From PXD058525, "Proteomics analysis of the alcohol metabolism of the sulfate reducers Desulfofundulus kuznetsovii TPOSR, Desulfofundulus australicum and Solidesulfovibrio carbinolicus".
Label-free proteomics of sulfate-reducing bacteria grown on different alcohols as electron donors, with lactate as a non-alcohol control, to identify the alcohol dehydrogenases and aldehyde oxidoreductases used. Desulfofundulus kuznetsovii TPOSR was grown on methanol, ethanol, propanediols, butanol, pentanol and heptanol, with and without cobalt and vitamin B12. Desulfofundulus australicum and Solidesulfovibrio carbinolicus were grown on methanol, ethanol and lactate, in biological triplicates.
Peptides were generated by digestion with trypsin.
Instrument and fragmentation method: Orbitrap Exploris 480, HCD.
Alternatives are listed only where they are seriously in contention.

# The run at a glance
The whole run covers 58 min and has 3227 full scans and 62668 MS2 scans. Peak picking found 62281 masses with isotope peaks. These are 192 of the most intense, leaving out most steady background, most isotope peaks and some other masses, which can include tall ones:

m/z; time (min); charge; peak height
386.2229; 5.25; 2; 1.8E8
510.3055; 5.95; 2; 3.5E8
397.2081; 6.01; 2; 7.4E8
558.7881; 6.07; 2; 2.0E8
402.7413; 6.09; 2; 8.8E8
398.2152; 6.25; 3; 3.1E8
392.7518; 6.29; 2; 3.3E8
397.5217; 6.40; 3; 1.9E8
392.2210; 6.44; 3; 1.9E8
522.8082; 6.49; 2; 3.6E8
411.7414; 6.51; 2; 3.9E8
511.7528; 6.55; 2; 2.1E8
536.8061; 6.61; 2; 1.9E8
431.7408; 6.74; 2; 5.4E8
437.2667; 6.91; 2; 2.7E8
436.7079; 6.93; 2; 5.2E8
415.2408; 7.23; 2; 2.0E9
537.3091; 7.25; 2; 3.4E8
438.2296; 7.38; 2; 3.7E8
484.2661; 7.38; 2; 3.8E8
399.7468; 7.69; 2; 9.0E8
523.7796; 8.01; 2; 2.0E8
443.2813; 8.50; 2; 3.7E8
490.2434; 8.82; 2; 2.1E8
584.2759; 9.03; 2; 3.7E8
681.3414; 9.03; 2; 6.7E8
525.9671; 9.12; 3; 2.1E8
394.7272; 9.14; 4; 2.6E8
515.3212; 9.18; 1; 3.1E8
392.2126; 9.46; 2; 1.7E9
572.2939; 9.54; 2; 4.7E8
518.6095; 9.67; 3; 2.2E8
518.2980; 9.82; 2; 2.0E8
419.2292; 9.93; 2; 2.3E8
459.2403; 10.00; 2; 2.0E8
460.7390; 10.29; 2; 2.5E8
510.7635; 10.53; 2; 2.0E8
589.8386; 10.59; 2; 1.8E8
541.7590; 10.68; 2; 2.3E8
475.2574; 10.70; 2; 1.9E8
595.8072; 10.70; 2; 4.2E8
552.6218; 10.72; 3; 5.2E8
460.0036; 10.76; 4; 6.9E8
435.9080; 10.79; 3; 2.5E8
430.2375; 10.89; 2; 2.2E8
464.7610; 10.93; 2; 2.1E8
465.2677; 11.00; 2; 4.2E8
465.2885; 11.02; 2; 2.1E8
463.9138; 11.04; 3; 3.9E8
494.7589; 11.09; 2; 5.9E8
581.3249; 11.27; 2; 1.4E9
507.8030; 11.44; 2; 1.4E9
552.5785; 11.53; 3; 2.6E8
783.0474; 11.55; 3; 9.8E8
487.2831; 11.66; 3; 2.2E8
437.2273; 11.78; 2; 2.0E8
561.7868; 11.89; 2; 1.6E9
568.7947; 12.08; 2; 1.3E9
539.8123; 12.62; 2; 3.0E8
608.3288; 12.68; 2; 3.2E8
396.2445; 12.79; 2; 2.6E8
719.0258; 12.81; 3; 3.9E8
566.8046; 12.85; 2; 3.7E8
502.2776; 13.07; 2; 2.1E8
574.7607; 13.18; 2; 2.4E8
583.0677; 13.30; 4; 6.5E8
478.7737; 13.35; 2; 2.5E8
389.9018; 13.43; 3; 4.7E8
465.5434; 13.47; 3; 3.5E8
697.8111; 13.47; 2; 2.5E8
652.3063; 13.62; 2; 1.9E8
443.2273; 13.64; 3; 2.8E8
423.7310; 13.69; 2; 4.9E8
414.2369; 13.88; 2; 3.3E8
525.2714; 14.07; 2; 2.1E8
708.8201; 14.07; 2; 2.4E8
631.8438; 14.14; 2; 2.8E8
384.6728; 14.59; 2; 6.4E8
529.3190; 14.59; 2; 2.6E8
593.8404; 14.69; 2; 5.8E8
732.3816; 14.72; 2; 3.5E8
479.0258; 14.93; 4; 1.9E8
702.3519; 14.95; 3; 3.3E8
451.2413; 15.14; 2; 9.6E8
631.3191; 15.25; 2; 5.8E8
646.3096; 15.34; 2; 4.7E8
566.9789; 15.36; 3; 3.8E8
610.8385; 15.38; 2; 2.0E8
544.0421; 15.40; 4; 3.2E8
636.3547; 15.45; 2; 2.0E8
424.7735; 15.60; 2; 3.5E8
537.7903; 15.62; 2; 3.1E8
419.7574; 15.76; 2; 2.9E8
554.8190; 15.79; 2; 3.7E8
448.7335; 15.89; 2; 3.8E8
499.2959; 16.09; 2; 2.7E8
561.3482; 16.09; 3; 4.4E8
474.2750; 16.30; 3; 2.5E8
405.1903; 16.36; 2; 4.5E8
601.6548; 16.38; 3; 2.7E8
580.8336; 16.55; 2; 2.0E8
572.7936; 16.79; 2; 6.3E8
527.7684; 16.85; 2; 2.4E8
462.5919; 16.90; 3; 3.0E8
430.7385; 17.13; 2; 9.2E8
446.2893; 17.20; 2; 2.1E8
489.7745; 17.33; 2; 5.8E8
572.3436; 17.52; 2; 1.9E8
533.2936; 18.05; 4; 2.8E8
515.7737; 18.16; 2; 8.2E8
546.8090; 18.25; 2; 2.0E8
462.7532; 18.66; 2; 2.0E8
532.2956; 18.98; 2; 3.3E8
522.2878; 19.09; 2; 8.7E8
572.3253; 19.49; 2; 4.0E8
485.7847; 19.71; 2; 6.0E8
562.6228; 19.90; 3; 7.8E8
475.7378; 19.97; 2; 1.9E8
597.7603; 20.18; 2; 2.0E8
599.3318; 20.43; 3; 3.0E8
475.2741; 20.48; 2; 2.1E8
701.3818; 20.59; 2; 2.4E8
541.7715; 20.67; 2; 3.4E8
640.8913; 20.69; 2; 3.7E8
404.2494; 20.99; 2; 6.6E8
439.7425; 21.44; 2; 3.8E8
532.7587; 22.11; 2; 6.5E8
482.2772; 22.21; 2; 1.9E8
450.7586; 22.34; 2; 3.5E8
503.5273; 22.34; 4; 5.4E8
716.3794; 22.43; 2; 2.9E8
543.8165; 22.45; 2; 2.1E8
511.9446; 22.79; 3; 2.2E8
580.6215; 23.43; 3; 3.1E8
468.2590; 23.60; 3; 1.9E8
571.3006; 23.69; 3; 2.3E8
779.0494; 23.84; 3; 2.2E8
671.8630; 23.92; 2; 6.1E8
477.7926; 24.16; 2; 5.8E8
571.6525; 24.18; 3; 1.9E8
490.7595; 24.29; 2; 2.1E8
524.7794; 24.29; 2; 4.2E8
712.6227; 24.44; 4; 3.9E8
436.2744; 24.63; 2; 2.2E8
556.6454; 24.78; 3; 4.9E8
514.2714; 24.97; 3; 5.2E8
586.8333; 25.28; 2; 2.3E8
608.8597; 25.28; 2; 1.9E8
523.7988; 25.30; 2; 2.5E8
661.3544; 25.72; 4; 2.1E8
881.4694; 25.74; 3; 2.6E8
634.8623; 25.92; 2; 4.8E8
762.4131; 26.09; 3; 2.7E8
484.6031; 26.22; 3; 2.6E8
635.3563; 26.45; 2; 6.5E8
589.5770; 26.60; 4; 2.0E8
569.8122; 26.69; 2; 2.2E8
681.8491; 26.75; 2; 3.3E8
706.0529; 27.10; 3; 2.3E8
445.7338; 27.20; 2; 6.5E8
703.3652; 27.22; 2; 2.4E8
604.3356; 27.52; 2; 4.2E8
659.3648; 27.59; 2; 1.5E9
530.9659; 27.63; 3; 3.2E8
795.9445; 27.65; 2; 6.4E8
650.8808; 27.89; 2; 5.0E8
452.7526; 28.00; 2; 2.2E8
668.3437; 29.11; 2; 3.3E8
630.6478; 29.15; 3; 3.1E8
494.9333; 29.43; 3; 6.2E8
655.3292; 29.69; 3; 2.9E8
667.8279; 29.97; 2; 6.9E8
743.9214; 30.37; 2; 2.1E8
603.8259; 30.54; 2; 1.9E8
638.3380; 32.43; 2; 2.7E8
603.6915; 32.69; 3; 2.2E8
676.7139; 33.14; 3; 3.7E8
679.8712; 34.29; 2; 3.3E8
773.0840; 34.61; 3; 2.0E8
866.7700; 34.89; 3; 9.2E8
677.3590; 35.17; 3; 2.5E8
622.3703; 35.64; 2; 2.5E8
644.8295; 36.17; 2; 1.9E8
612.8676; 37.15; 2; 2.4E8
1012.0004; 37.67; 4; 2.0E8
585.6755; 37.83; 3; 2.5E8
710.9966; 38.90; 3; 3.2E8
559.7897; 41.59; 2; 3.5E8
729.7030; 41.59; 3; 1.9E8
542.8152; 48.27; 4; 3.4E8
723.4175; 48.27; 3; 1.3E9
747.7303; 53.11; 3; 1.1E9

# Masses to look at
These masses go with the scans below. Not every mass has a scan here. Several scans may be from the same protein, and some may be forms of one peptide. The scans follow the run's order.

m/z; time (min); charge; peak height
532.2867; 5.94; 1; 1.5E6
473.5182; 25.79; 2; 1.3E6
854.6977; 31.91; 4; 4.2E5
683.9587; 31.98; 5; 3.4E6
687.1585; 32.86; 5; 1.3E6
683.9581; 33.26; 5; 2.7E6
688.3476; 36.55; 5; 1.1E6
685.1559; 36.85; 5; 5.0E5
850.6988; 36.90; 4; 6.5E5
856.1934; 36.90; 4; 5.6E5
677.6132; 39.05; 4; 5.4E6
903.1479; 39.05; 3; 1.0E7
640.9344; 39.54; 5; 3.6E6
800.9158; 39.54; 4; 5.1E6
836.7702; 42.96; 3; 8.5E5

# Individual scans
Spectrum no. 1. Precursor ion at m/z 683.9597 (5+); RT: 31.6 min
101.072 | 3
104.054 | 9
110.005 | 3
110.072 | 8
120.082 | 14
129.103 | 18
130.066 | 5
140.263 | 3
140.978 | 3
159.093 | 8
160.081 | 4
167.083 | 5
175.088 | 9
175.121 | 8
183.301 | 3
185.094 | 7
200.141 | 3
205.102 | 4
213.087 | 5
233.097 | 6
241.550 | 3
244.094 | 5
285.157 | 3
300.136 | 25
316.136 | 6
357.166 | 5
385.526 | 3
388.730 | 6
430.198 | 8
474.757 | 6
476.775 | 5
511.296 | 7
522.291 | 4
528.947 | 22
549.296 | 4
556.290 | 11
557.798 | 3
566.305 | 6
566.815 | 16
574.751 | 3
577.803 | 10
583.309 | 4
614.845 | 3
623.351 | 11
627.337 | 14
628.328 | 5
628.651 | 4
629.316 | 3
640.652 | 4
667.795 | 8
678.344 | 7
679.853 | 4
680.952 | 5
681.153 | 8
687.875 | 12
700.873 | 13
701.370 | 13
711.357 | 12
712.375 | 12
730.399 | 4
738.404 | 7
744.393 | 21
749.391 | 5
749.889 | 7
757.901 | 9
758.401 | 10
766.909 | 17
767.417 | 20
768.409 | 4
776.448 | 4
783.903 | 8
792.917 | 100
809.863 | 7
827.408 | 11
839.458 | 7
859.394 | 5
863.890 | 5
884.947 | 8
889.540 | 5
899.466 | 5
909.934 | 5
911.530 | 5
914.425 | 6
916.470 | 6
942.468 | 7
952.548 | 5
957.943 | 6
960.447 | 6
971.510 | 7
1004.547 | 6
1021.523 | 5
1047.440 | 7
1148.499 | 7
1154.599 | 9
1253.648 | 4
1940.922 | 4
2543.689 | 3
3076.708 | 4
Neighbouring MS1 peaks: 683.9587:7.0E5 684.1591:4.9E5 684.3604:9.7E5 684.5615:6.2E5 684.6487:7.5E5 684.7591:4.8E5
Fragment ions:
Imm-Q: 101.072
Imm-H: 110.072
Imm-F: 120.082
Imm-W: 159.093
int. PS-H2O: 167.083
y1: 175.121
int. PS: 185.094
b2: 200.141
int. DQ: 244.094
int. PW(ox): 300.136
b7^2: 388.730
y8^2: 476.775
y14^3: 528.947
b10-H2O^2: 557.798
b5: 566.305
b10^2: 566.815
y10^2: 577.803
y5: 583.309
b11-NH3^2: 614.845
b11^2: 623.351
y11^2: 627.337
y16^3: 628.651
b12^2: 687.875
y12^2: 700.873
y12^2 isotope: 701.370
y6: 711.357
b13^2: 738.404
y13^2: 744.393
b14-H2O^2: 757.901
b14-NH3^2: 758.401
b14^2: 766.909
b14^2 isotope: 767.417
b7: 776.448
y14-H2O^2: 783.903
y14^2: 792.917
y7: 839.458
y15-H2O^2: 884.947
b8: 889.540
b16^2: 916.470
y16^2: 942.468
y8: 952.548
b9: 1004.547
y18^2: 1021.523
y10: 1154.599
y11: 1253.648
Best candidate: AKHQTPLLDQLETGPW(ox)PSFVSDIKQEAAHR - 0.65 or AKHQTPLLDQLETGP(ox)WPSFVSDIKQEAAHR - 0.10 or anything else - 0.25
The doubt is over which residue is modified.

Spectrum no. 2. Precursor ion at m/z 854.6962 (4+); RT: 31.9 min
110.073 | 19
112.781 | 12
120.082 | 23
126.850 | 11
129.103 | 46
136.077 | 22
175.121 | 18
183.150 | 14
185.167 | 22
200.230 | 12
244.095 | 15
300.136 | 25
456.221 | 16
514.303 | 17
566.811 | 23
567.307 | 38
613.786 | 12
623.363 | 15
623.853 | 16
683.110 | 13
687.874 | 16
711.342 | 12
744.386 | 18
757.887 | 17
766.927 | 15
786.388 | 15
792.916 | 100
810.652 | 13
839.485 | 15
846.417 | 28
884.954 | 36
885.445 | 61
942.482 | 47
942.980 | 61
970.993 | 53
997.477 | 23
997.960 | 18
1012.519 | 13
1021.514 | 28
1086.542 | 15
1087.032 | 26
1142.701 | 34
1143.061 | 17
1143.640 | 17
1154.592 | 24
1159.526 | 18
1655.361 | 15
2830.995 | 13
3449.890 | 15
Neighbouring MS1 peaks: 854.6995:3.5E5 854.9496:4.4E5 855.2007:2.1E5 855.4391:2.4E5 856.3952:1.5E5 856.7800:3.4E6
Fragment ions:
Imm-H: 110.073
Imm-F: 120.082
y1: 175.121
int. DQ: 244.095
int. PW(ox): 300.136
b10^2: 566.811
b11^2: 623.363
b12^2: 687.874
y13^2: 744.386
b14^2: 766.927
y14^2: 792.916
y15-H2O^2: 884.954
y15-NH3^2: 885.445
y16^2: 942.482
y16^2 isotope: 942.980
y17^2: 970.993
y18-H2O^2: 1012.519
y18^2: 1021.514
y10: 1154.592
Best candidate: AKHQTPLLDQLETGPW(ox)PSFVSDIKQEAAHR - 0.35 or AKHQTPLLDQLETGP(ox)WPSFVSDIKQEAAHR - 0.05 or anything else - 0.60
The doubt is over which residue is modified.

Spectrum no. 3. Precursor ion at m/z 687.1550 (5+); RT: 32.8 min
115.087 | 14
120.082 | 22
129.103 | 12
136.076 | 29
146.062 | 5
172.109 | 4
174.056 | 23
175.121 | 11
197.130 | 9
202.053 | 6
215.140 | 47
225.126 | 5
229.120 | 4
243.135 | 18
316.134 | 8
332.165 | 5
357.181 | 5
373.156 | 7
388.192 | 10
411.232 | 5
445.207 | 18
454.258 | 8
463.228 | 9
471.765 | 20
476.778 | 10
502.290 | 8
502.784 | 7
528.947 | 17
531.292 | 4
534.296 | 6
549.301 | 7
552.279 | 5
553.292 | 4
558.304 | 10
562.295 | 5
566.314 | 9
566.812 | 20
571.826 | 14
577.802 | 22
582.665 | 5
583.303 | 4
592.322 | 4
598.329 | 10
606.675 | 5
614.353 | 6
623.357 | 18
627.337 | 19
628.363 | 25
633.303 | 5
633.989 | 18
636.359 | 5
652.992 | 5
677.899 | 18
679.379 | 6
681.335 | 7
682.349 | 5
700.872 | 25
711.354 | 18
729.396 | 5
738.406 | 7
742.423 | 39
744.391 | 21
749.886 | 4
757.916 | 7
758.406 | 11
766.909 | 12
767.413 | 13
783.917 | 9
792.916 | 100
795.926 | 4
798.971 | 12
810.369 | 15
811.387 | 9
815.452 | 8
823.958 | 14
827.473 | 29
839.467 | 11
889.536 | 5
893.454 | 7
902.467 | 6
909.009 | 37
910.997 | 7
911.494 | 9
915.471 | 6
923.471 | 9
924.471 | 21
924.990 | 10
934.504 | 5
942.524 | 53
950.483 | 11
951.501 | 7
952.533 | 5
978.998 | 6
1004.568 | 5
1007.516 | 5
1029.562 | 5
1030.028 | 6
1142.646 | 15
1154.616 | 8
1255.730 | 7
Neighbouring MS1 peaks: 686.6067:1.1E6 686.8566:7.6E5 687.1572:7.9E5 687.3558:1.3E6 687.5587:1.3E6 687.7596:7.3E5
Fragment ions:
Imm-F: 120.082
y1: 175.121
int. PSF: 332.165
int. LDQ: 357.181
int. GPW(diox): 373.156
y7-H2O^2: 411.232
y4: 454.258
y8^2: 476.778
b9^2: 502.784
y14^3: 528.947
y9^2: 534.296
b10-NH3^2: 558.304
b5: 566.314
b10^2: 566.812
y10^2: 577.802
y5: 583.303
b11-H2O^2: 614.353
b11^2: 623.357
y11^2: 627.337
y16^3: 633.989
y17^3: 652.992
y12^2: 700.872
y6: 711.354
b13-H2O^2: 729.396
b13^2: 738.406
y13^2: 744.391
b14-H2O^2: 757.916
b14-NH3^2: 758.406
b14^2: 766.909
b14^2 isotope: 767.413
y14-H2O^2: 783.917
y14^2: 792.916
b15^2: 815.452
y7: 839.467
b8: 889.536
y15-NH3^2: 893.454
b16-H2O^2: 915.471
b16^2: 924.471
y16^2: 950.483
y8: 952.533
y17^2: 978.998
b9: 1004.568
b18-H2O^2: 1007.516
y10: 1154.616
Best candidate: AKHQTPLLDQLETGPW(diox)PSFVSDIKQEAAHR - 0.90

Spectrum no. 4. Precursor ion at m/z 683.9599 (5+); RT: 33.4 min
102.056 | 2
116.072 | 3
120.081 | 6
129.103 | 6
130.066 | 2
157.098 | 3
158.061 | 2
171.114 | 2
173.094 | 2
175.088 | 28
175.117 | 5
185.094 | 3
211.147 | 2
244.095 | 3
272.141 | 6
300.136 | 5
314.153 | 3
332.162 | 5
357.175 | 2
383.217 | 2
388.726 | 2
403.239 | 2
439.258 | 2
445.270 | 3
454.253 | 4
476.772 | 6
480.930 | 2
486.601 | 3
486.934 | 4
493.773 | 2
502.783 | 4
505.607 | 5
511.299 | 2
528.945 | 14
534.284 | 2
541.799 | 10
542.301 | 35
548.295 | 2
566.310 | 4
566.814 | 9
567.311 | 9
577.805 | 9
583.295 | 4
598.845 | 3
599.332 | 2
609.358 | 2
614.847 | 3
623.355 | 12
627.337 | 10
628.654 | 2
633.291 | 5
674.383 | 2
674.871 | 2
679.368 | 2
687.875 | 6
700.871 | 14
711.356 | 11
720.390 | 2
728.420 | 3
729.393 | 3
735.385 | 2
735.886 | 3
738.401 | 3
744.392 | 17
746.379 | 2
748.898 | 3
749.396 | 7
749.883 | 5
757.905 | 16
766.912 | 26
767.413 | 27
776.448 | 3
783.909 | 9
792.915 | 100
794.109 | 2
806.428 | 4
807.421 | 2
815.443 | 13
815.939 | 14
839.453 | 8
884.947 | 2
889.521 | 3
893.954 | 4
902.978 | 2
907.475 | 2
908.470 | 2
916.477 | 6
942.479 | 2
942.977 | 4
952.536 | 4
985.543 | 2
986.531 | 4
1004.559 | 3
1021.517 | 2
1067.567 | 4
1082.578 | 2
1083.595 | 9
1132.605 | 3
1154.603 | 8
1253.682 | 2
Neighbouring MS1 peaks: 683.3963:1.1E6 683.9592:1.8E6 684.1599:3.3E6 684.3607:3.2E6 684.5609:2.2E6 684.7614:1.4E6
Relative to scan 3, this peptide measures about 15.98 Da lighter. Shared peaks include that scan's y9^2, y10, y10^2, y11^2, y12^2, y13^2, y14^2 and y14^3. Moved by the same mass, divided by the ion's charge: that scan's b16^2 to 916.477, y16^2 to 942.479, y16^3 to 628.654.
Fragment ions:
Imm-E: 102.056
Imm-F: 120.081
int. PS-CO: 157.098
y1: 175.117
int. PS: 185.094
int. PL: 211.147
int. DQ: 244.095
int. PW(ox)-CO: 272.141
int. PW(ox): 300.136
int. PSF-H2O: 314.153
int. PSF: 332.162
y3: 383.217
b7^2: 388.726
int. PLLD: 439.258
b8^2: 445.270
y4: 454.253
y8^2: 476.772
b9-H2O^2: 493.773
b9^2: 502.783
y14^3: 528.945
y9^2: 534.284
b5-H2O: 548.295
b5: 566.310
b10^2: 566.814
b10^2 isotope: 567.311
y10^2: 577.805
y5: 583.295
b11-NH3^2: 614.847
b11^2: 623.355
y11^2: 627.337
y16^3: 628.654
int. PSFVSD: 633.291
b12-NH3^2: 679.368
b12^2: 687.875
y12^2: 700.871
y6: 711.356
b13-H2O^2: 729.393
y13-H2O^2: 735.385
y13-H2O^2 isotope: 735.886
b13^2: 738.401
y13^2: 744.392
b14-H2O^2: 757.905
b14^2: 766.912
b14^2 isotope: 767.413
b7: 776.448
y14-H2O^2: 783.909
y14^2: 792.915
b15-H2O^2: 806.428
b15^2: 815.443
b15^2 isotope: 815.939
y7: 839.453
y15-H2O^2: 884.947
b8: 889.521
y15^2: 893.954
b16-H2O^2: 907.475
b16^2: 916.477
y16^2: 942.479
y16^2 isotope: 942.977
y8: 952.536
b9: 1004.559
y18^2: 1021.517
y9: 1067.567
b10: 1132.605
y10: 1154.603
y11: 1253.682
Best candidate: AKHQTPLLDQLETGPW(ox)PSFVSDIKQEAAHR - 0.90

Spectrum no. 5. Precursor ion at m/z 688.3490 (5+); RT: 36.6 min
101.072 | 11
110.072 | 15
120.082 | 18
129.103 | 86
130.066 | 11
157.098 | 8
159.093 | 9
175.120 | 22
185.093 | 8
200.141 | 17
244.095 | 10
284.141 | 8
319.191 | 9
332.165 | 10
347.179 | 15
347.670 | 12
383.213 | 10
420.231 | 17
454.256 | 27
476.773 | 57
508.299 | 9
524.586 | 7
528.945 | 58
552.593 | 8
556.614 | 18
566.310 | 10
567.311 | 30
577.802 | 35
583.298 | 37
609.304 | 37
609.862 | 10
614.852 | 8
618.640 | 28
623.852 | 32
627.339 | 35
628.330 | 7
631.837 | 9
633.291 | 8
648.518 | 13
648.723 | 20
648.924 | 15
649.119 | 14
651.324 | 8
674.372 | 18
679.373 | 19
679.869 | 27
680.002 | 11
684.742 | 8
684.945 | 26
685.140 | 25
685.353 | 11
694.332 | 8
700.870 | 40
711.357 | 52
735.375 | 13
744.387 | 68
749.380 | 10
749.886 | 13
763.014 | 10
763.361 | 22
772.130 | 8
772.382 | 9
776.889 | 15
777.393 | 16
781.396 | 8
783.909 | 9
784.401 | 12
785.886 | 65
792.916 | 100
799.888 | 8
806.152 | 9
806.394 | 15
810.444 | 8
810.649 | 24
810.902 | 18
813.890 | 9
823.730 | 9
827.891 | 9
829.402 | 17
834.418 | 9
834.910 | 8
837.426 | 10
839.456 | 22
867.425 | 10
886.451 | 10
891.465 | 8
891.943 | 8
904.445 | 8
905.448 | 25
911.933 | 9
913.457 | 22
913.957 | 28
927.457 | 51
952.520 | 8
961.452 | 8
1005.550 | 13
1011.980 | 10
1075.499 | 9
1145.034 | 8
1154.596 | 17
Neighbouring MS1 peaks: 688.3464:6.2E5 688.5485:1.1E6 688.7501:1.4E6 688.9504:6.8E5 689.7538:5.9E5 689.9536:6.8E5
Relative to scan 3, this peptide measures about 5.97 Da heavier. Recurring here: scan 3's y8^2, y10, y10^2, y11^2, y12^2, y13^2, y14^2 and y14^3. Moved by the same mass, divided by the ion's charge: that scan's b16^2 to 927.457.
Fragment ions:
Imm-Q: 101.072
Imm-H: 110.072
Imm-F: 120.082
int. PS-CO: 157.098
Imm-W: 159.093
y1: 175.120
int. PS: 185.093
b2: 200.141
int. DQ: 244.095
int. PW: 284.141
b3-H2O: 319.191
int. PSF: 332.165
y6-H2O^2: 347.179
y6-NH3^2: 347.670
y3: 383.213
y7^2: 420.231
y4: 454.256
y8^2: 476.773
y14^3: 528.945
b15^3: 556.614
b5: 566.310
y10^2: 577.802
y5: 583.298
b16^3: 618.640
y11^2: 627.339
int. PSFVSD: 633.291
y28^5: 648.518
y28^5 isotope: 648.723
y28^5 2nd isotope: 648.924
y28^5 3rd isotope: 649.119
b18^3: 680.002
prec-H2O^5: 684.742
prec-NH3^5: 684.945
y6-NH3: 694.332
y12^2: 700.870
y6: 711.357
y13-H2O^2: 735.375
y13^2: 744.387
b14-H2O^2: 776.889
b14-H2O^2 isotope: 777.393
y14-H2O^2: 783.909
y14-NH3^2: 784.401
b14^2: 785.886
y14^2: 792.916
b22^3: 829.402
b15^2: 834.418
y7: 839.456
b16^2: 927.457
y20-NH3^2: 1145.034
y10: 1154.596
Best candidate: AKHQTPLLDQLETGPWPSFVSDIKQEAAHR with a calcium ion in place of two protons (+37.947 Da) (unlocalised) - 0.90

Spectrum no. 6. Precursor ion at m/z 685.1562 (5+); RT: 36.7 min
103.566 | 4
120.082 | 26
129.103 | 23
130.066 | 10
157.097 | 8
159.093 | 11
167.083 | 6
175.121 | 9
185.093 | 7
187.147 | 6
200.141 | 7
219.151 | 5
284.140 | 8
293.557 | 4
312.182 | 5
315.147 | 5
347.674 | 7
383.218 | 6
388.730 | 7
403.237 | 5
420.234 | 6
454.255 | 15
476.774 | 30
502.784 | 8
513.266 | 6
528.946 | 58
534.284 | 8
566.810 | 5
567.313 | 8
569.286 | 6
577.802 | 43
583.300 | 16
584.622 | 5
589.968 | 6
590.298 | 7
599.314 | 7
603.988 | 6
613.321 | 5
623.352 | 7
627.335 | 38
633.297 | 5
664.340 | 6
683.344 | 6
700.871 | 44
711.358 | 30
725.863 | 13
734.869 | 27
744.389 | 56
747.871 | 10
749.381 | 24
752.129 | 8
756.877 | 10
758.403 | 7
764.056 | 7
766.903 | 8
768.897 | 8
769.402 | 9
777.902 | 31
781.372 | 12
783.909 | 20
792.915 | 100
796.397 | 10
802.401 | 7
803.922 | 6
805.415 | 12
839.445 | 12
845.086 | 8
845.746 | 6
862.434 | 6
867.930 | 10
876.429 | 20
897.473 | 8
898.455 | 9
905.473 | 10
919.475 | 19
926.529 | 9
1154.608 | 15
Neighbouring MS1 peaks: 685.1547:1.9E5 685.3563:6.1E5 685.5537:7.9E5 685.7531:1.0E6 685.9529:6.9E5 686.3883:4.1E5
Relative to scan 4, this peptide measures about 5.98 Da heavier. Shared peaks include that scan's y9^2, y10, y10^2, y11^2, y12^2, y13^2, y14^2 and y14^3. Shifted by that mass, divided by the ion's charge: scan 4's b16^2 to 919.475.
Fragment ions:
Imm-F: 120.082
int. PS-CO: 157.097
Imm-W: 159.093
int. PS-H2O: 167.083
y1: 175.121
int. PS: 185.093
b2: 200.141
int. PW: 284.140
y2: 312.182
y6-NH3^2: 347.674
y3: 383.218
b7^2: 388.730
y7^2: 420.234
y4: 454.255
y8^2: 476.774
b9^2: 502.784
y14^3: 528.946
y9^2: 534.284
b10^2: 566.810
y10-NH3^2: 569.286
y10^2: 577.802
y5: 583.300
b16^3: 613.321
b11^2: 623.352
y11^2: 627.335
int. PSFVSD: 633.297
y12^2: 700.871
y6: 711.358
y13^2: 744.389
b13^2: 749.381
y20^3: 764.056
b14-H2O^2: 768.897
b14-NH3^2: 769.402
b14^2: 777.902
y14-H2O^2: 783.909
y14^2: 792.915
y7: 839.445
y22^3: 845.086
b16^2: 919.475
y10: 1154.608
Best candidate: AKHQTPLLDQLETGPWPSFVSDIKQEAAHR and a sodium ion in place of a proton (+21.982 Da), position not fixed by the fragments - 0.90

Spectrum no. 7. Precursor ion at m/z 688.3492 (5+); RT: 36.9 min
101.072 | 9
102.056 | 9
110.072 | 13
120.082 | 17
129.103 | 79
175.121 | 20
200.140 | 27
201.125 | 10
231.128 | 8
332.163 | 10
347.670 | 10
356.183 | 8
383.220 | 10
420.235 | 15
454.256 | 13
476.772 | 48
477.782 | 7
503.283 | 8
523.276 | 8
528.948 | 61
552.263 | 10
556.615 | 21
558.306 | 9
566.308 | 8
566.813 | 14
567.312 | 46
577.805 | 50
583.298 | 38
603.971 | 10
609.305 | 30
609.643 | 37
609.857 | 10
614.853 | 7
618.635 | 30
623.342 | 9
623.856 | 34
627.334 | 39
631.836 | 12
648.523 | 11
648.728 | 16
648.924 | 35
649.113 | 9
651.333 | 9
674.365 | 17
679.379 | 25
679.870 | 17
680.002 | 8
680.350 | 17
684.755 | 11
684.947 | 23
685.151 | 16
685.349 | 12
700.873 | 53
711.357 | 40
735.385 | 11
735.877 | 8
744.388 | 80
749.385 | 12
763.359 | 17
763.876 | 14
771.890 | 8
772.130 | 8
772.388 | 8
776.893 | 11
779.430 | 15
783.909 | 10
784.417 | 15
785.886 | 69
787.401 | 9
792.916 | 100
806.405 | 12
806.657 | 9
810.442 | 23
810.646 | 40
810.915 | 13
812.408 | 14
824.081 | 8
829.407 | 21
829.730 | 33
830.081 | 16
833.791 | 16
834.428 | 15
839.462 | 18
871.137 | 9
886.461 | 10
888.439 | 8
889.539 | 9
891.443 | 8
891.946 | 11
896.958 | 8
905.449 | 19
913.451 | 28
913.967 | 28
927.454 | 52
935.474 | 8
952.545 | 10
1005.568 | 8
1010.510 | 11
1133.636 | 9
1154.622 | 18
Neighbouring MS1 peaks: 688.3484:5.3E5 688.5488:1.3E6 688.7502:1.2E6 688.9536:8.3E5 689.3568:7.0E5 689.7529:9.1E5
Same precursor as scan 5 and at about the same time. A modification may sit on another residue here, which would move the fragments between the two sites. Recurring here: scan 5's y8^2, y10^2, y11^2, y12^2, y13^2, y14^2, y14^3 and y28^5.
Fragment ions:
Imm-Q: 101.072
Imm-E: 102.056
Imm-H: 110.072
Imm-F: 120.082
y1: 175.121
b2: 200.140
int. PSF: 332.163
y6-NH3^2: 347.670
y6^2: 356.183
y3: 383.220
y7^2: 420.235
y4: 454.256
y8^2: 476.772
y14^3: 528.948
b15^3: 556.615
b10-NH3^2: 558.306
b5: 566.308
b10^2: 566.813
y10^2: 577.805
y5: 583.298
b11-NH3^2: 614.853
b16^3: 618.635
y11^2: 627.334
y28^5: 648.523
y28^5 isotope: 648.728
y28^5 2nd isotope: 648.924
b18^3: 680.002
prec-H2O^5: 684.755
prec-NH3^5: 684.947
prec-NH3^5 isotope: 685.151
prec-NH3^5 2nd isotope: 685.349
y12^2: 700.873
y6: 711.357
y13-H2O^2: 735.385
y13-NH3^2: 735.877
y13^2: 744.388
b14-H2O^2: 776.893
y14-H2O^2: 783.909
y14-NH3^2: 784.417
b14^2: 785.886
y14^2: 792.916
b22^3: 829.407
b15^2: 834.428
y7: 839.462
b8: 889.539
b16^2: 927.454
y8: 952.545
b18-H2O^2: 1010.510
y10: 1154.622
Best candidate: AKHQTPLLDQLETGPWPSFVSDIKQEAAHR and a potassium ion in place of a proton (+37.956 Da), position not fixed by the fragments - 0.90

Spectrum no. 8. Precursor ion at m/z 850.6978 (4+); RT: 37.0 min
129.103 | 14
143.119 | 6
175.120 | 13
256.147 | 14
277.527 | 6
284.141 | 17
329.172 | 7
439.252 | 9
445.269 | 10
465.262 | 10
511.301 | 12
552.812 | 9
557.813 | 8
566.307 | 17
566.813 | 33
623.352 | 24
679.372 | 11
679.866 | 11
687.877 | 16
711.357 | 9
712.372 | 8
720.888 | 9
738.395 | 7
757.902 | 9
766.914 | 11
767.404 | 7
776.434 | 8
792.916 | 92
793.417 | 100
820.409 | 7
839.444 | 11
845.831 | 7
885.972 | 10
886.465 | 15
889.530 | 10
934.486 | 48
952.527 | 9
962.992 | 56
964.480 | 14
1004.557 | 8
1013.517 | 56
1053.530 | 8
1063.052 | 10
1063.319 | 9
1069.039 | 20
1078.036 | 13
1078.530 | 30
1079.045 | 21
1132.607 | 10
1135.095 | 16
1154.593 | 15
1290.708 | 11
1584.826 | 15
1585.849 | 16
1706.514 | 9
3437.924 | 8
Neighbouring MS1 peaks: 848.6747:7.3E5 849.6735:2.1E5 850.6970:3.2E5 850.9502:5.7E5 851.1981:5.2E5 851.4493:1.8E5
Compared with scan 4, the neutral mass is about 16.00 Da lighter. The peaks in common include that scan's b13^2, b14^2, y1, y6, y7, y8, y10 and y14^2. Moved by the same mass, divided by the ion's charge: scan 4's y16^2 to 934.486, y18^2 to 1013.517.
Fragment ions:
y1: 175.120
int. PW-CO: 256.147
int. PW: 284.141
b8^2: 445.269
b4: 465.262
b10-H2O^2: 557.813
b5: 566.307
b10^2: 566.813
b11^2: 623.352
b12-NH3^2: 679.372
b12^2: 687.877
y6: 711.357
b13^2: 738.395
b14-H2O^2: 757.902
b14^2: 766.914
y14^2: 792.916
y14^2 isotope: 793.417
y7: 839.444
b8: 889.530
y16^2: 934.486
y8: 952.527
y17^2: 962.992
b9: 1004.557
y18^2: 1013.517
y19-H2O^2: 1069.039
y19^2: 1078.036
y19^2 isotope: 1078.530
b10: 1132.607
y10: 1154.593
y14: 1584.826
Best candidate: AKHQTPLLDQLETGPWPSFVSDIKQEAAHR - 0.99

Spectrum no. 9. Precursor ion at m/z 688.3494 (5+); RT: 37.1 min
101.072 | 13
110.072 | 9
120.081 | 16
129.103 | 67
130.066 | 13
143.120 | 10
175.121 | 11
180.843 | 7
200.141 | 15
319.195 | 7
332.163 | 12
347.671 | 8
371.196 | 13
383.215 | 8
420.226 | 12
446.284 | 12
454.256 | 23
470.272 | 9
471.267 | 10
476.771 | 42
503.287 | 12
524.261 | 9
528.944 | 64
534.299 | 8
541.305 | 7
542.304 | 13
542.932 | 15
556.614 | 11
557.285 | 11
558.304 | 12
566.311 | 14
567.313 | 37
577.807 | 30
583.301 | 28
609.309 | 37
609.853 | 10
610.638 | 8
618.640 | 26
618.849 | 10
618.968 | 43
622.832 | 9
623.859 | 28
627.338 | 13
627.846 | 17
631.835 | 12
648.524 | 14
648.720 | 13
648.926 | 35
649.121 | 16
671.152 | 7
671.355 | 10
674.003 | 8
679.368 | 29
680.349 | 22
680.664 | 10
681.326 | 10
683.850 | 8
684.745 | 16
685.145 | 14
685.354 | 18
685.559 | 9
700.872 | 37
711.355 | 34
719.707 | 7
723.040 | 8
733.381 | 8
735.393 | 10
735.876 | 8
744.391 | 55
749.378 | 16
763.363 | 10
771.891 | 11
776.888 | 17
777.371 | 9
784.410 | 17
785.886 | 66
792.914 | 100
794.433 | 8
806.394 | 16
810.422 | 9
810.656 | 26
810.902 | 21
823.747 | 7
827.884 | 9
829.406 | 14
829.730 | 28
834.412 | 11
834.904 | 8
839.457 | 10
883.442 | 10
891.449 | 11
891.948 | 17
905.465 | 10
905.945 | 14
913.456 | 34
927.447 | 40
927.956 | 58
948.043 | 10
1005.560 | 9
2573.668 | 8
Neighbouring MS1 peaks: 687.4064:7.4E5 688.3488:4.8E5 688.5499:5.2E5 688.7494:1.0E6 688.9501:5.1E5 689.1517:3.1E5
Same precursor as scan 5. A modification may sit on another residue here, which would move the fragments between the two sites. The peaks in common include that scan's y8^2, y10^2, y11^2, y12^2, y13^2, y14^2, y14^3 and y28^5.
Fragment ions:
Imm-Q: 101.072
Imm-H: 110.072
Imm-F: 120.081
y1: 175.121
b2: 200.141
b3-H2O: 319.195
int. PSF: 332.163
y6-NH3^2: 347.671
int. QLE: 371.196
y3: 383.215
y7^2: 420.226
y4: 454.256
y8^2: 476.771
b14^3: 524.261
y14^3: 528.944
b15^3: 556.614
b5: 566.311
y10^2: 577.807
y5: 583.301
b16^3: 618.640
y11^2: 627.338
y28^5: 648.524
y28^5 isotope: 648.720
y28^5 2nd isotope: 648.926
y28^5 3rd isotope: 649.121
prec-H2O^5: 684.745
y12^2: 700.872
y6: 711.355
y13-H2O^2: 735.393
y13-NH3^2: 735.876
y13^2: 744.391
b14-H2O^2: 776.888
b14-NH3^2: 777.371
y14-NH3^2: 784.410
b14^2: 785.886
y14^2: 792.914
b22^3: 829.406
b15^2: 834.412
y7: 839.457
b16^2: 927.447
b16^2 isotope: 927.956
Best candidate: AKHQTPLLDQLETGPWPSFVSDIKQEAAHR, carrying a calcium ion in place of two protons (+37.947 Da) at an undetermined site - 0.90

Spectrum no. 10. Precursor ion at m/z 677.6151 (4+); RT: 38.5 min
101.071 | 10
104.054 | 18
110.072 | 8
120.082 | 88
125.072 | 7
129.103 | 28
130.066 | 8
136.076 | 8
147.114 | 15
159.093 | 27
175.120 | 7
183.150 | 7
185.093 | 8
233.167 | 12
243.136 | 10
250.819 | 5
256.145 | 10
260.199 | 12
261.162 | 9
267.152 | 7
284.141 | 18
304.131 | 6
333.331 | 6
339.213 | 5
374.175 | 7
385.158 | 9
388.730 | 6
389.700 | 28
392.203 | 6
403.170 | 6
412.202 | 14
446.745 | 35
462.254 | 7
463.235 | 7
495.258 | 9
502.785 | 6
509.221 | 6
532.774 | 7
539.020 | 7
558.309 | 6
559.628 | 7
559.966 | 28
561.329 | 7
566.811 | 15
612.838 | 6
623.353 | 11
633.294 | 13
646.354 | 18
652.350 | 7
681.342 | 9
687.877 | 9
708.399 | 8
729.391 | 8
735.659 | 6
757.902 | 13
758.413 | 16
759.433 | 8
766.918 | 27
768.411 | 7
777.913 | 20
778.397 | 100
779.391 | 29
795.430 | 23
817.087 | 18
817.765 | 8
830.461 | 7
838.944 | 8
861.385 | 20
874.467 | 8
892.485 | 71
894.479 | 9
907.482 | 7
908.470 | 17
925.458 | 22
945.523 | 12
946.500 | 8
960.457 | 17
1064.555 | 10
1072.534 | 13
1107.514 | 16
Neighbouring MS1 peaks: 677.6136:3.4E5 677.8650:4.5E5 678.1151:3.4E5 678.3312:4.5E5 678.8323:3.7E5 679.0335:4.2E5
Compared with scan 8, this peptide measures about 692.33 Da lighter. Shared peaks include that scan's b10^2, b11^2, b12^2 and b14^2. Moved by the same mass, divided by the ion's charge: that scan's y7 to 147.114 (y1 here), y8 to 260.199 (y2 here), y10 to 462.254 (y4 here), y14 to 892.485 (y8 here), y14^2 to 446.745 (y8^2 here).
Fragment ions:
Imm-Q: 101.071
Imm-H: 110.072
Imm-F: 120.082
y1-H2O: 129.103
y1: 147.114
Imm-W: 159.093
int. PS: 185.093
int. LE: 243.136
int. PW-CO: 256.145
y2: 260.199
int. PW: 284.141
b7^2: 388.730
y7-NH3^2: 389.700
y8^2: 446.745
y4: 462.254
b9^2: 502.785
b10-NH3^2: 558.309
y5: 561.329
b10^2: 566.811
b11^2: 623.353
int. PSFVSD: 633.294
b12^2: 687.877
y6: 708.399
b13-H2O^2: 729.391
b14-H2O^2: 757.902
b14-NH3^2: 758.413
b7-NH3: 759.433
b14^2: 766.918
b21^3: 778.397
y14-H2O^2: 779.391
y7: 795.430
y8-H2O: 874.467
y8: 892.485
b16^2: 908.470
Best candidate: AKHQTPLLDQLETGPWPSFVSDIK - 0.99

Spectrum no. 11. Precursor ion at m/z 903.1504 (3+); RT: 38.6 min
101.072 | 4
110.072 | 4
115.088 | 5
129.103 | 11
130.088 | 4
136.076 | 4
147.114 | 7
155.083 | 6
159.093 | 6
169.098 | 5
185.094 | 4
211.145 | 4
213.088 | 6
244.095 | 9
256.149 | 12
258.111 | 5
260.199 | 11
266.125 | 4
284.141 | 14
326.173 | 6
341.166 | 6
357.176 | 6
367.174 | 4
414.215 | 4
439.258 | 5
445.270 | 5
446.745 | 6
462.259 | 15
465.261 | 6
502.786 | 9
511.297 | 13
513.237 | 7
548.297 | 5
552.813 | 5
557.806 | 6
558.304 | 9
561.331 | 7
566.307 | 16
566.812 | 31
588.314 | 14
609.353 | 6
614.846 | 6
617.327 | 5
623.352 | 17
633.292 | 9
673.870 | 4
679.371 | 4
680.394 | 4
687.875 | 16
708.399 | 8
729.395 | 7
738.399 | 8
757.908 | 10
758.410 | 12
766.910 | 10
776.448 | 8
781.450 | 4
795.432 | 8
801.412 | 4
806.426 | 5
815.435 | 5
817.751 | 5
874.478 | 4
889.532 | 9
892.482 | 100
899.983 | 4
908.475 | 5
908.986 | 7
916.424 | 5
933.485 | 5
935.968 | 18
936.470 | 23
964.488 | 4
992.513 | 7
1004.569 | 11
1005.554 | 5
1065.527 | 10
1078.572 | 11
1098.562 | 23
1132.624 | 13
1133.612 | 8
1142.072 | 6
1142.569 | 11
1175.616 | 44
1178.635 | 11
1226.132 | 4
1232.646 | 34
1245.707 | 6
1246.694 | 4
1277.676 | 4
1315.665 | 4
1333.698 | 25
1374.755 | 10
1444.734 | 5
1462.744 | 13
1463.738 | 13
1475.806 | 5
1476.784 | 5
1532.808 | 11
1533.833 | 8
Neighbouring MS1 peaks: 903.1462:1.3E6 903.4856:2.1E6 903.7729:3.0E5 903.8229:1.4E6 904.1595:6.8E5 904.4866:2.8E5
The same neutral mass as scan 10, in a different charge state and at about the same time. Recurring here: that scan's y1, y2, y4, y5, y6, y7, y8 and y8^2.
Fragment ions:
Imm-Q: 101.072
Imm-H: 110.072
y1-H2O: 129.103
y1-NH3: 130.088
y1: 147.114
int. GP: 155.083
Imm-W: 159.093
int. PS: 185.094
int. PL: 211.145
int. DQ: 244.095
y2: 260.199
int. HQ: 266.125
int. PW: 284.141
int. GPW: 341.166
int. HQT: 367.174
int. PLLD: 439.258
b8^2: 445.270
y8^2: 446.745
y4: 462.259
b4: 465.261
b9^2: 502.786
b5-H2O: 548.297
b10-H2O^2: 557.806
b10-NH3^2: 558.304
y5: 561.331
b5: 566.307
b10^2: 566.812
y10^2: 588.314
b11-NH3^2: 614.846
b11^2: 623.352
int. PSFVSD: 633.292
b12-NH3^2: 679.371
b12^2: 687.875
y6: 708.399
b13-H2O^2: 729.395
b13^2: 738.399
b14-H2O^2: 757.908
b14-NH3^2: 758.410
b14^2: 766.910
b7: 776.448
y7: 795.432
b15-H2O^2: 806.426
b15^2: 815.435
y8-H2O: 874.478
b8: 889.532
y8: 892.482
b16-NH3^2: 899.983
b16^2: 908.475
b9: 1004.569
b19-NH3^2: 1065.527
y9: 1078.572
b10: 1132.624
y10: 1175.616
y11: 1232.646
b11: 1245.707
y12-H2O: 1315.665
y12: 1333.698
b12: 1374.755
y13-H2O: 1444.734
y13: 1462.744
y13 isotope: 1463.738
b13: 1475.806
b14: 1532.808
Best candidate: AKHQTPLLDQLETGPWPSFVSDIK - 0.99

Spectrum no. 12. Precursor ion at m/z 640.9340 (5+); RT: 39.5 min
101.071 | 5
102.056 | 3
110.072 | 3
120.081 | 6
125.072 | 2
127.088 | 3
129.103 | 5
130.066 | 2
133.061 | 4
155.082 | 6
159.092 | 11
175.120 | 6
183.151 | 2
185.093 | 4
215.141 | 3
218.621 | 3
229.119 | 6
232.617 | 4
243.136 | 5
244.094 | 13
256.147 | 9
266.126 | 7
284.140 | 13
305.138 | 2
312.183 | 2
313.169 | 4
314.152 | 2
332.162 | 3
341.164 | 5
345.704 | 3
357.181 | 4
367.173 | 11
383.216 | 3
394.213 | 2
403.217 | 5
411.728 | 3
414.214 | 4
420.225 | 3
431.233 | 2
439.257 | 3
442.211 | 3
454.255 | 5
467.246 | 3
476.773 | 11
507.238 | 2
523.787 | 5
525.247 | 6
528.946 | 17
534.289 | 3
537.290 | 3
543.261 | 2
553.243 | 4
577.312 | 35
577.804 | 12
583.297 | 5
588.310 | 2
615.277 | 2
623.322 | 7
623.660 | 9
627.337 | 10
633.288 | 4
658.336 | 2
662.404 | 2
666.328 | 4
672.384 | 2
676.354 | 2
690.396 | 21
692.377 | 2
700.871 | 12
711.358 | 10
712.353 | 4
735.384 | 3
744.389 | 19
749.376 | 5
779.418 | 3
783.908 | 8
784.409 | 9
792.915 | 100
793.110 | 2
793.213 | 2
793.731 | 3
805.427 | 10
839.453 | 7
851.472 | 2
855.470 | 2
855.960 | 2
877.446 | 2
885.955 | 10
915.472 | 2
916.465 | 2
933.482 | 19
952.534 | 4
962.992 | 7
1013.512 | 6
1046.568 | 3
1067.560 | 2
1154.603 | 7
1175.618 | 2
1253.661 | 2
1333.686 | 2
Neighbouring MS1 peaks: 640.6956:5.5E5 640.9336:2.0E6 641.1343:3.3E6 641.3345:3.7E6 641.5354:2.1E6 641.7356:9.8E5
Compared with scan 8, the neutral mass is about 199.13 Da lighter. Recurring here: scan 8's y1, y6, y7, y8, y10, y14^2, y17^2 and y18^2. Moved by the same mass, divided by the ion's charge: that scan's b4 to 266.126 (b2 here), b5 to 367.173 (b3 here), b8 to 690.396 (b6 here), b8^2 to 345.704 (b6^2 here), b9 to 805.427 (b7 here).
Fragment ions:
Imm-Q: 101.071
Imm-E: 102.056
Imm-H: 110.072
Imm-F: 120.081
int. GP-CO: 127.088
int. GP: 155.082
Imm-W: 159.092
y1: 175.120
int. PS: 185.093
int. LE-CO: 215.141
int. LD: 229.119
b4^2: 232.617
int. LE: 243.136
int. DQ: 244.094
int. PW-CO: 256.147
b2: 266.126
int. PW: 284.140
y2: 312.183
int. PSF-H2O: 314.152
int. PSF: 332.162
int. GPW: 341.164
b6^2: 345.704
int. LDQ: 357.181
b3: 367.173
y3: 383.216
b7-H2O^2: 394.213
b7^2: 403.217
y7^2: 420.225
int. PSFV: 431.233
int. PLLD: 439.257
int. TGPW: 442.211
y4: 454.255
b8^2: 467.246
y8^2: 476.773
b9^2: 523.787
y14^3: 528.946
y9^2: 534.289
b5: 577.312
y10^2: 577.804
y5: 583.297
b10^2: 588.310
y16^3: 623.322
y16^3 isotope: 623.660
y11^2: 627.337
int. PSFVSD: 633.288
b12-H2O^2: 658.336
a6: 662.404
b6-H2O: 672.384
b6: 690.396
y12^2: 700.871
y6: 711.358
y13-H2O^2: 735.384
y13^2: 744.389
y14-H2O^2: 783.908
y14-NH3^2: 784.409
y14^2: 792.915
b7: 805.427
y7: 839.453
y15-NH3^2: 877.446
y15^2: 885.955
b8-H2O: 915.472
b24^3: 916.465
b8: 933.482
y8: 952.534
y17^2: 962.992
y18^2: 1013.512
b9: 1046.568
y9: 1067.560
y10: 1154.603
b10: 1175.618
y11: 1253.661
b12: 1333.686
Best candidate: HQTPLLDQLETGPWPSFVSDIKQEAAHR - 0.99

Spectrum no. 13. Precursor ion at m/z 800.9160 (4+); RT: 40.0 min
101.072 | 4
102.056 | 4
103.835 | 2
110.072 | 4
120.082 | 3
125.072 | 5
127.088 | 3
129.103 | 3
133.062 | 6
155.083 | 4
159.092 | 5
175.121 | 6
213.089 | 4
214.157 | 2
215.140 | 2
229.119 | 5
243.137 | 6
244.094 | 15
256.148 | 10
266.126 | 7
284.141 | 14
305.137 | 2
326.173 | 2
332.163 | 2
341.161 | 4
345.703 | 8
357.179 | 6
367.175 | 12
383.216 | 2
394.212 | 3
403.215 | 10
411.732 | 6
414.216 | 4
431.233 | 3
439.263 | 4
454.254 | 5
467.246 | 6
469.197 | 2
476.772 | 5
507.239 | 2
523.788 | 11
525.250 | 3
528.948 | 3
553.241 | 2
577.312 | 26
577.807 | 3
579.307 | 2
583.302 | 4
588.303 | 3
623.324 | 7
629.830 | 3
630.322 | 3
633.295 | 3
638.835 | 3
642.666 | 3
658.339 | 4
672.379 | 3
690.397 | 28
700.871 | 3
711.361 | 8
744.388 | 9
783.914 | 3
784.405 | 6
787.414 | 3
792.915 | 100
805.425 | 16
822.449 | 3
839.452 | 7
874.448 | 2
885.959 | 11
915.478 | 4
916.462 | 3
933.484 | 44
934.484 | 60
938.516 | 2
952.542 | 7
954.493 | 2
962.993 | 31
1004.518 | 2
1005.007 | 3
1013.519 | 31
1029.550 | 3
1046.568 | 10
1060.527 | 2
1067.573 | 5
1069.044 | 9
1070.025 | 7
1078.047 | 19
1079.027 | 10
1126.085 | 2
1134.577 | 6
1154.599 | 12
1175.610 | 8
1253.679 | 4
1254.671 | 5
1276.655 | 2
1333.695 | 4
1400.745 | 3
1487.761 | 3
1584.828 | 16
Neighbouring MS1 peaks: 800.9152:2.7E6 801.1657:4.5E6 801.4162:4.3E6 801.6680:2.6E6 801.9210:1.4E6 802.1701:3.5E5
The same neutral mass as scan 12, at another charge. Recurring here: scan 12's y12^2, y13^2, y14^2, y14^3, y15^2, y16^3, y17^2 and y18^2.
Fragment ions:
Imm-Q: 101.072
Imm-E: 102.056
Imm-H: 110.072
Imm-F: 120.082
int. GP-CO: 127.088
int. GP: 155.083
Imm-W: 159.092
y1: 175.121
int. LE-CO: 215.140
int. LD: 229.119
int. LE: 243.137
int. DQ: 244.094
int. PW-CO: 256.148
b2: 266.126
int. PW: 284.141
int. PSF: 332.163
int. GPW: 341.161
b6^2: 345.703
int. LDQ: 357.179
b3: 367.175
y3: 383.216
b7-H2O^2: 394.212
b7^2: 403.215
int. PSFV: 431.233
y4: 454.254
b8^2: 467.246
y8^2: 476.772
b9^2: 523.788
y14^3: 528.948
b5: 577.312
y10^2: 577.807
b10-H2O^2: 579.307
y5: 583.302
b10^2: 588.303
y16^3: 623.324
b11-H2O^2: 629.830
b11-NH3^2: 630.322
int. PSFVSD: 633.295
b11^2: 638.835
b12-H2O^2: 658.339
b6-H2O: 672.379
b6: 690.397
y12^2: 700.871
y6: 711.361
y13^2: 744.388
y14-H2O^2: 783.914
y14-NH3^2: 784.405
b7-H2O: 787.414
y14^2: 792.915
b7: 805.425
y7: 839.452
y15^2: 885.959
b8-H2O: 915.478
b24^3: 916.462
b8: 933.484
y16^2: 934.484
y8: 952.542
y17-NH3^2: 954.493
y17^2: 962.993
y18-H2O^2: 1004.518
y18-NH3^2: 1005.007
y18^2: 1013.519
b9-NH3: 1029.550
b9: 1046.568
y9: 1067.573
y19-H2O^2: 1069.044
y19^2: 1078.047
y20^2: 1134.577
y10: 1154.599
b10: 1175.610
y11: 1253.679
b11: 1276.655
b12: 1333.695
y12: 1400.745
y13: 1487.761
y14: 1584.828
Best candidate: HQTPLLDQLETGPWPSFVSDIKQEAAHR - 0.99

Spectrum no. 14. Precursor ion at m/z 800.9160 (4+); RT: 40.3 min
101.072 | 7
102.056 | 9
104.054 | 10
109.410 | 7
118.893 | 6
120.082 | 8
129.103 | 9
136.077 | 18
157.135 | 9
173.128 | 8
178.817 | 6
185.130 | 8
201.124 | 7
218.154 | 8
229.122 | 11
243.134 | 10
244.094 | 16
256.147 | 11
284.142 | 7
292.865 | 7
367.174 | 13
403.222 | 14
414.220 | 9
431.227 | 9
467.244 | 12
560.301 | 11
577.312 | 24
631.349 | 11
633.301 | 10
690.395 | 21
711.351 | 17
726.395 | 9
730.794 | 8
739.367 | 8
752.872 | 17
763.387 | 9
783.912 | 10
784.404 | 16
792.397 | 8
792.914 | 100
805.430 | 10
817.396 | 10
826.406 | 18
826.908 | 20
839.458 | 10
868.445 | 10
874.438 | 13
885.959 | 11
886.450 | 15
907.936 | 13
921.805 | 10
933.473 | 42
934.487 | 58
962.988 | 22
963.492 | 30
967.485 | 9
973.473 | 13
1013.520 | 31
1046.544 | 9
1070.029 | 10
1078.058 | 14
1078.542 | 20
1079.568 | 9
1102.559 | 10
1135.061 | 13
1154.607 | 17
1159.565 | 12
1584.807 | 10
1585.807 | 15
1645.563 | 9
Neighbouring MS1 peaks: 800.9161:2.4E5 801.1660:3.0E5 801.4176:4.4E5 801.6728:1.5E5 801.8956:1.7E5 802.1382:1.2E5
The same precursor as scan 13 and at about the same time. Shared peaks include that scan's y7, y10, y14, y14^2, y15^2, y16^2, y17^2 and y18^2.
Fragment ions:
Imm-Q: 101.072
Imm-E: 102.056
Imm-F: 120.082
int. LD-CO: 201.124
int. LD: 229.122
int. LE: 243.134
int. DQ: 244.094
int. PW-CO: 256.147
int. PW: 284.142
b3: 367.174
b8^2: 467.244
b5: 577.312
b6: 690.395
y6: 711.351
y14-H2O^2: 783.912
y14-NH3^2: 784.404
y14^2: 792.914
b7: 805.430
y7: 839.458
y15^2: 885.959
b8: 933.473
y16^2: 934.487
y17^2: 962.988
y17^2 isotope: 963.492
y18^2: 1013.520
b9: 1046.544
y10: 1154.607
y14: 1584.807
y14 isotope: 1585.807
Best candidate: HQTPLLDQLETGPWPSFVSDIKQEAAHR - 0.99

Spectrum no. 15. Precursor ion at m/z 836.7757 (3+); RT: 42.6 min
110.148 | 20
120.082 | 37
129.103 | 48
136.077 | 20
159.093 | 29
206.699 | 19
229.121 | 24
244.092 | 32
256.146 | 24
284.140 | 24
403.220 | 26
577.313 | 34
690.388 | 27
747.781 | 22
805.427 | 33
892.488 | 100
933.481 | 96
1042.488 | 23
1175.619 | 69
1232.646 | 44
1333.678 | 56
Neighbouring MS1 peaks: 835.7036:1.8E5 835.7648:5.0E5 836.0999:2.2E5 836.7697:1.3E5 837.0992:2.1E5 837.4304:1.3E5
Relative to scan 11, this peptide measures about 199.12 Da lighter. Recurring here: scan 11's y8 and y11. Moved by the same mass, divided by the ion's charge: that scan's b7 to 577.313 (b5 here), b9 to 805.427 (b7 here), b9^2 to 403.220 (b7^2 here), b10 to 933.481 (b8 here), b12 to 1175.619 (b10 here).
Fragment ions:
Imm-F: 120.082
y1-H2O: 129.103
Imm-W: 159.093
int. LD: 229.121
int. DQ: 244.092
int. PW-CO: 256.146
int. PW: 284.140
b7^2: 403.220
b5: 577.313
b6: 690.388
b7: 805.427
y8: 892.488
b8: 933.481
b10: 1175.619
y11: 1232.646
b12: 1333.678
Best candidate: HQTPLLDQLETGPWPSFVSDIK - 0.90

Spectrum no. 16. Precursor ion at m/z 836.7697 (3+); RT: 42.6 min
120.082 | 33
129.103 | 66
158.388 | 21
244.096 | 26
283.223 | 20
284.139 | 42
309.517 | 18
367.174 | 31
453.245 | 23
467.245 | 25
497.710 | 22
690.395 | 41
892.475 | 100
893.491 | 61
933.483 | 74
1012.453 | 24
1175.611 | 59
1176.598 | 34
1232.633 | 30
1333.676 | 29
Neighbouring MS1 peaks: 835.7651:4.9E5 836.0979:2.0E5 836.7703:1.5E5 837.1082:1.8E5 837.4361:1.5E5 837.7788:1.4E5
Same precursor as scan 15 and at about the same time. Shared peaks include scan 15's b6, b8, b10, b12, y8 and y11.
Fragment ions:
Imm-F: 120.082
y1-H2O: 129.103
int. PW: 284.139
b3: 367.174
b8^2: 467.245
b6: 690.395
y8: 892.475
b8: 933.483
b10: 1175.611
y11: 1232.633
b12: 1333.676
Best candidate: HQTPLLDQLETGPWPSFVSDIK - 0.90

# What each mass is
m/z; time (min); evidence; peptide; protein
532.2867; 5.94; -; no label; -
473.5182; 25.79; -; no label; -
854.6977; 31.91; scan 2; AKHQTPLLDQLETGPW(ox)PSFVSDIKQEAAHR (only a guess); dsrA, if the peptide is right
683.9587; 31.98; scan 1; AKHQTPLLDQLETGPW(ox)PSFVSDIKQEAAHR (uncertain); dsrA, if the peptide is right
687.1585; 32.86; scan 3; AKHQTPLLDQLETGPW(diox)PSFVSDIKQEAAHR; dsrA
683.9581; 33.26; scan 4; AKHQTPLLDQLETGPW(ox)PSFVSDIKQEAAHR; dsrA
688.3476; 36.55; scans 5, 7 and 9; AKHQTPLLDQLETGPWPSFVSDIKQEAAHR, carrying a calcium ion in place of two protons (+37.947 Da) at an undetermined site; dsrA
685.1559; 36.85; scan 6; AKHQTPLLDQLETGPWPSFVSDIKQEAAHR with a sodium ion in place of a proton (+21.982 Da); the site is not settled; dsrA
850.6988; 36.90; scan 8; AKHQTPLLDQLETGPWPSFVSDIKQEAAHR; dsrA
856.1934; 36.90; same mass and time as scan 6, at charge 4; AKHQTPLLDQLETGPWPSFVSDIKQEAAHR, carrying a sodium ion in place of a proton (+21.982 Da) at an undetermined site; dsrA
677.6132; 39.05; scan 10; AKHQTPLLDQLETGPWPSFVSDIK; dsrA
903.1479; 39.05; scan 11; AKHQTPLLDQLETGPWPSFVSDIK; dsrA
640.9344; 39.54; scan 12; HQTPLLDQLETGPWPSFVSDIKQEAAHR; dsrA
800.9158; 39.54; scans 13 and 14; HQTPLLDQLETGPWPSFVSDIKQEAAHR; dsrA
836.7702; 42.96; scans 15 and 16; HQTPLLDQLETGPWPSFVSDIK; dsrA

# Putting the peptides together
- Scans 3, 4, 5, 6, 7, 8, 9, 10, 11, 12, 13, 14, 15 and 16: 4 peptides of Dissimilatory-type sulfite reductase subunit alpha (dsrA, A0A4P6I528, Solidesulfovibrio carbinolicus). These scans cover residues 2-31 of its 437 residues. Scans 1 and 2 may belong here too.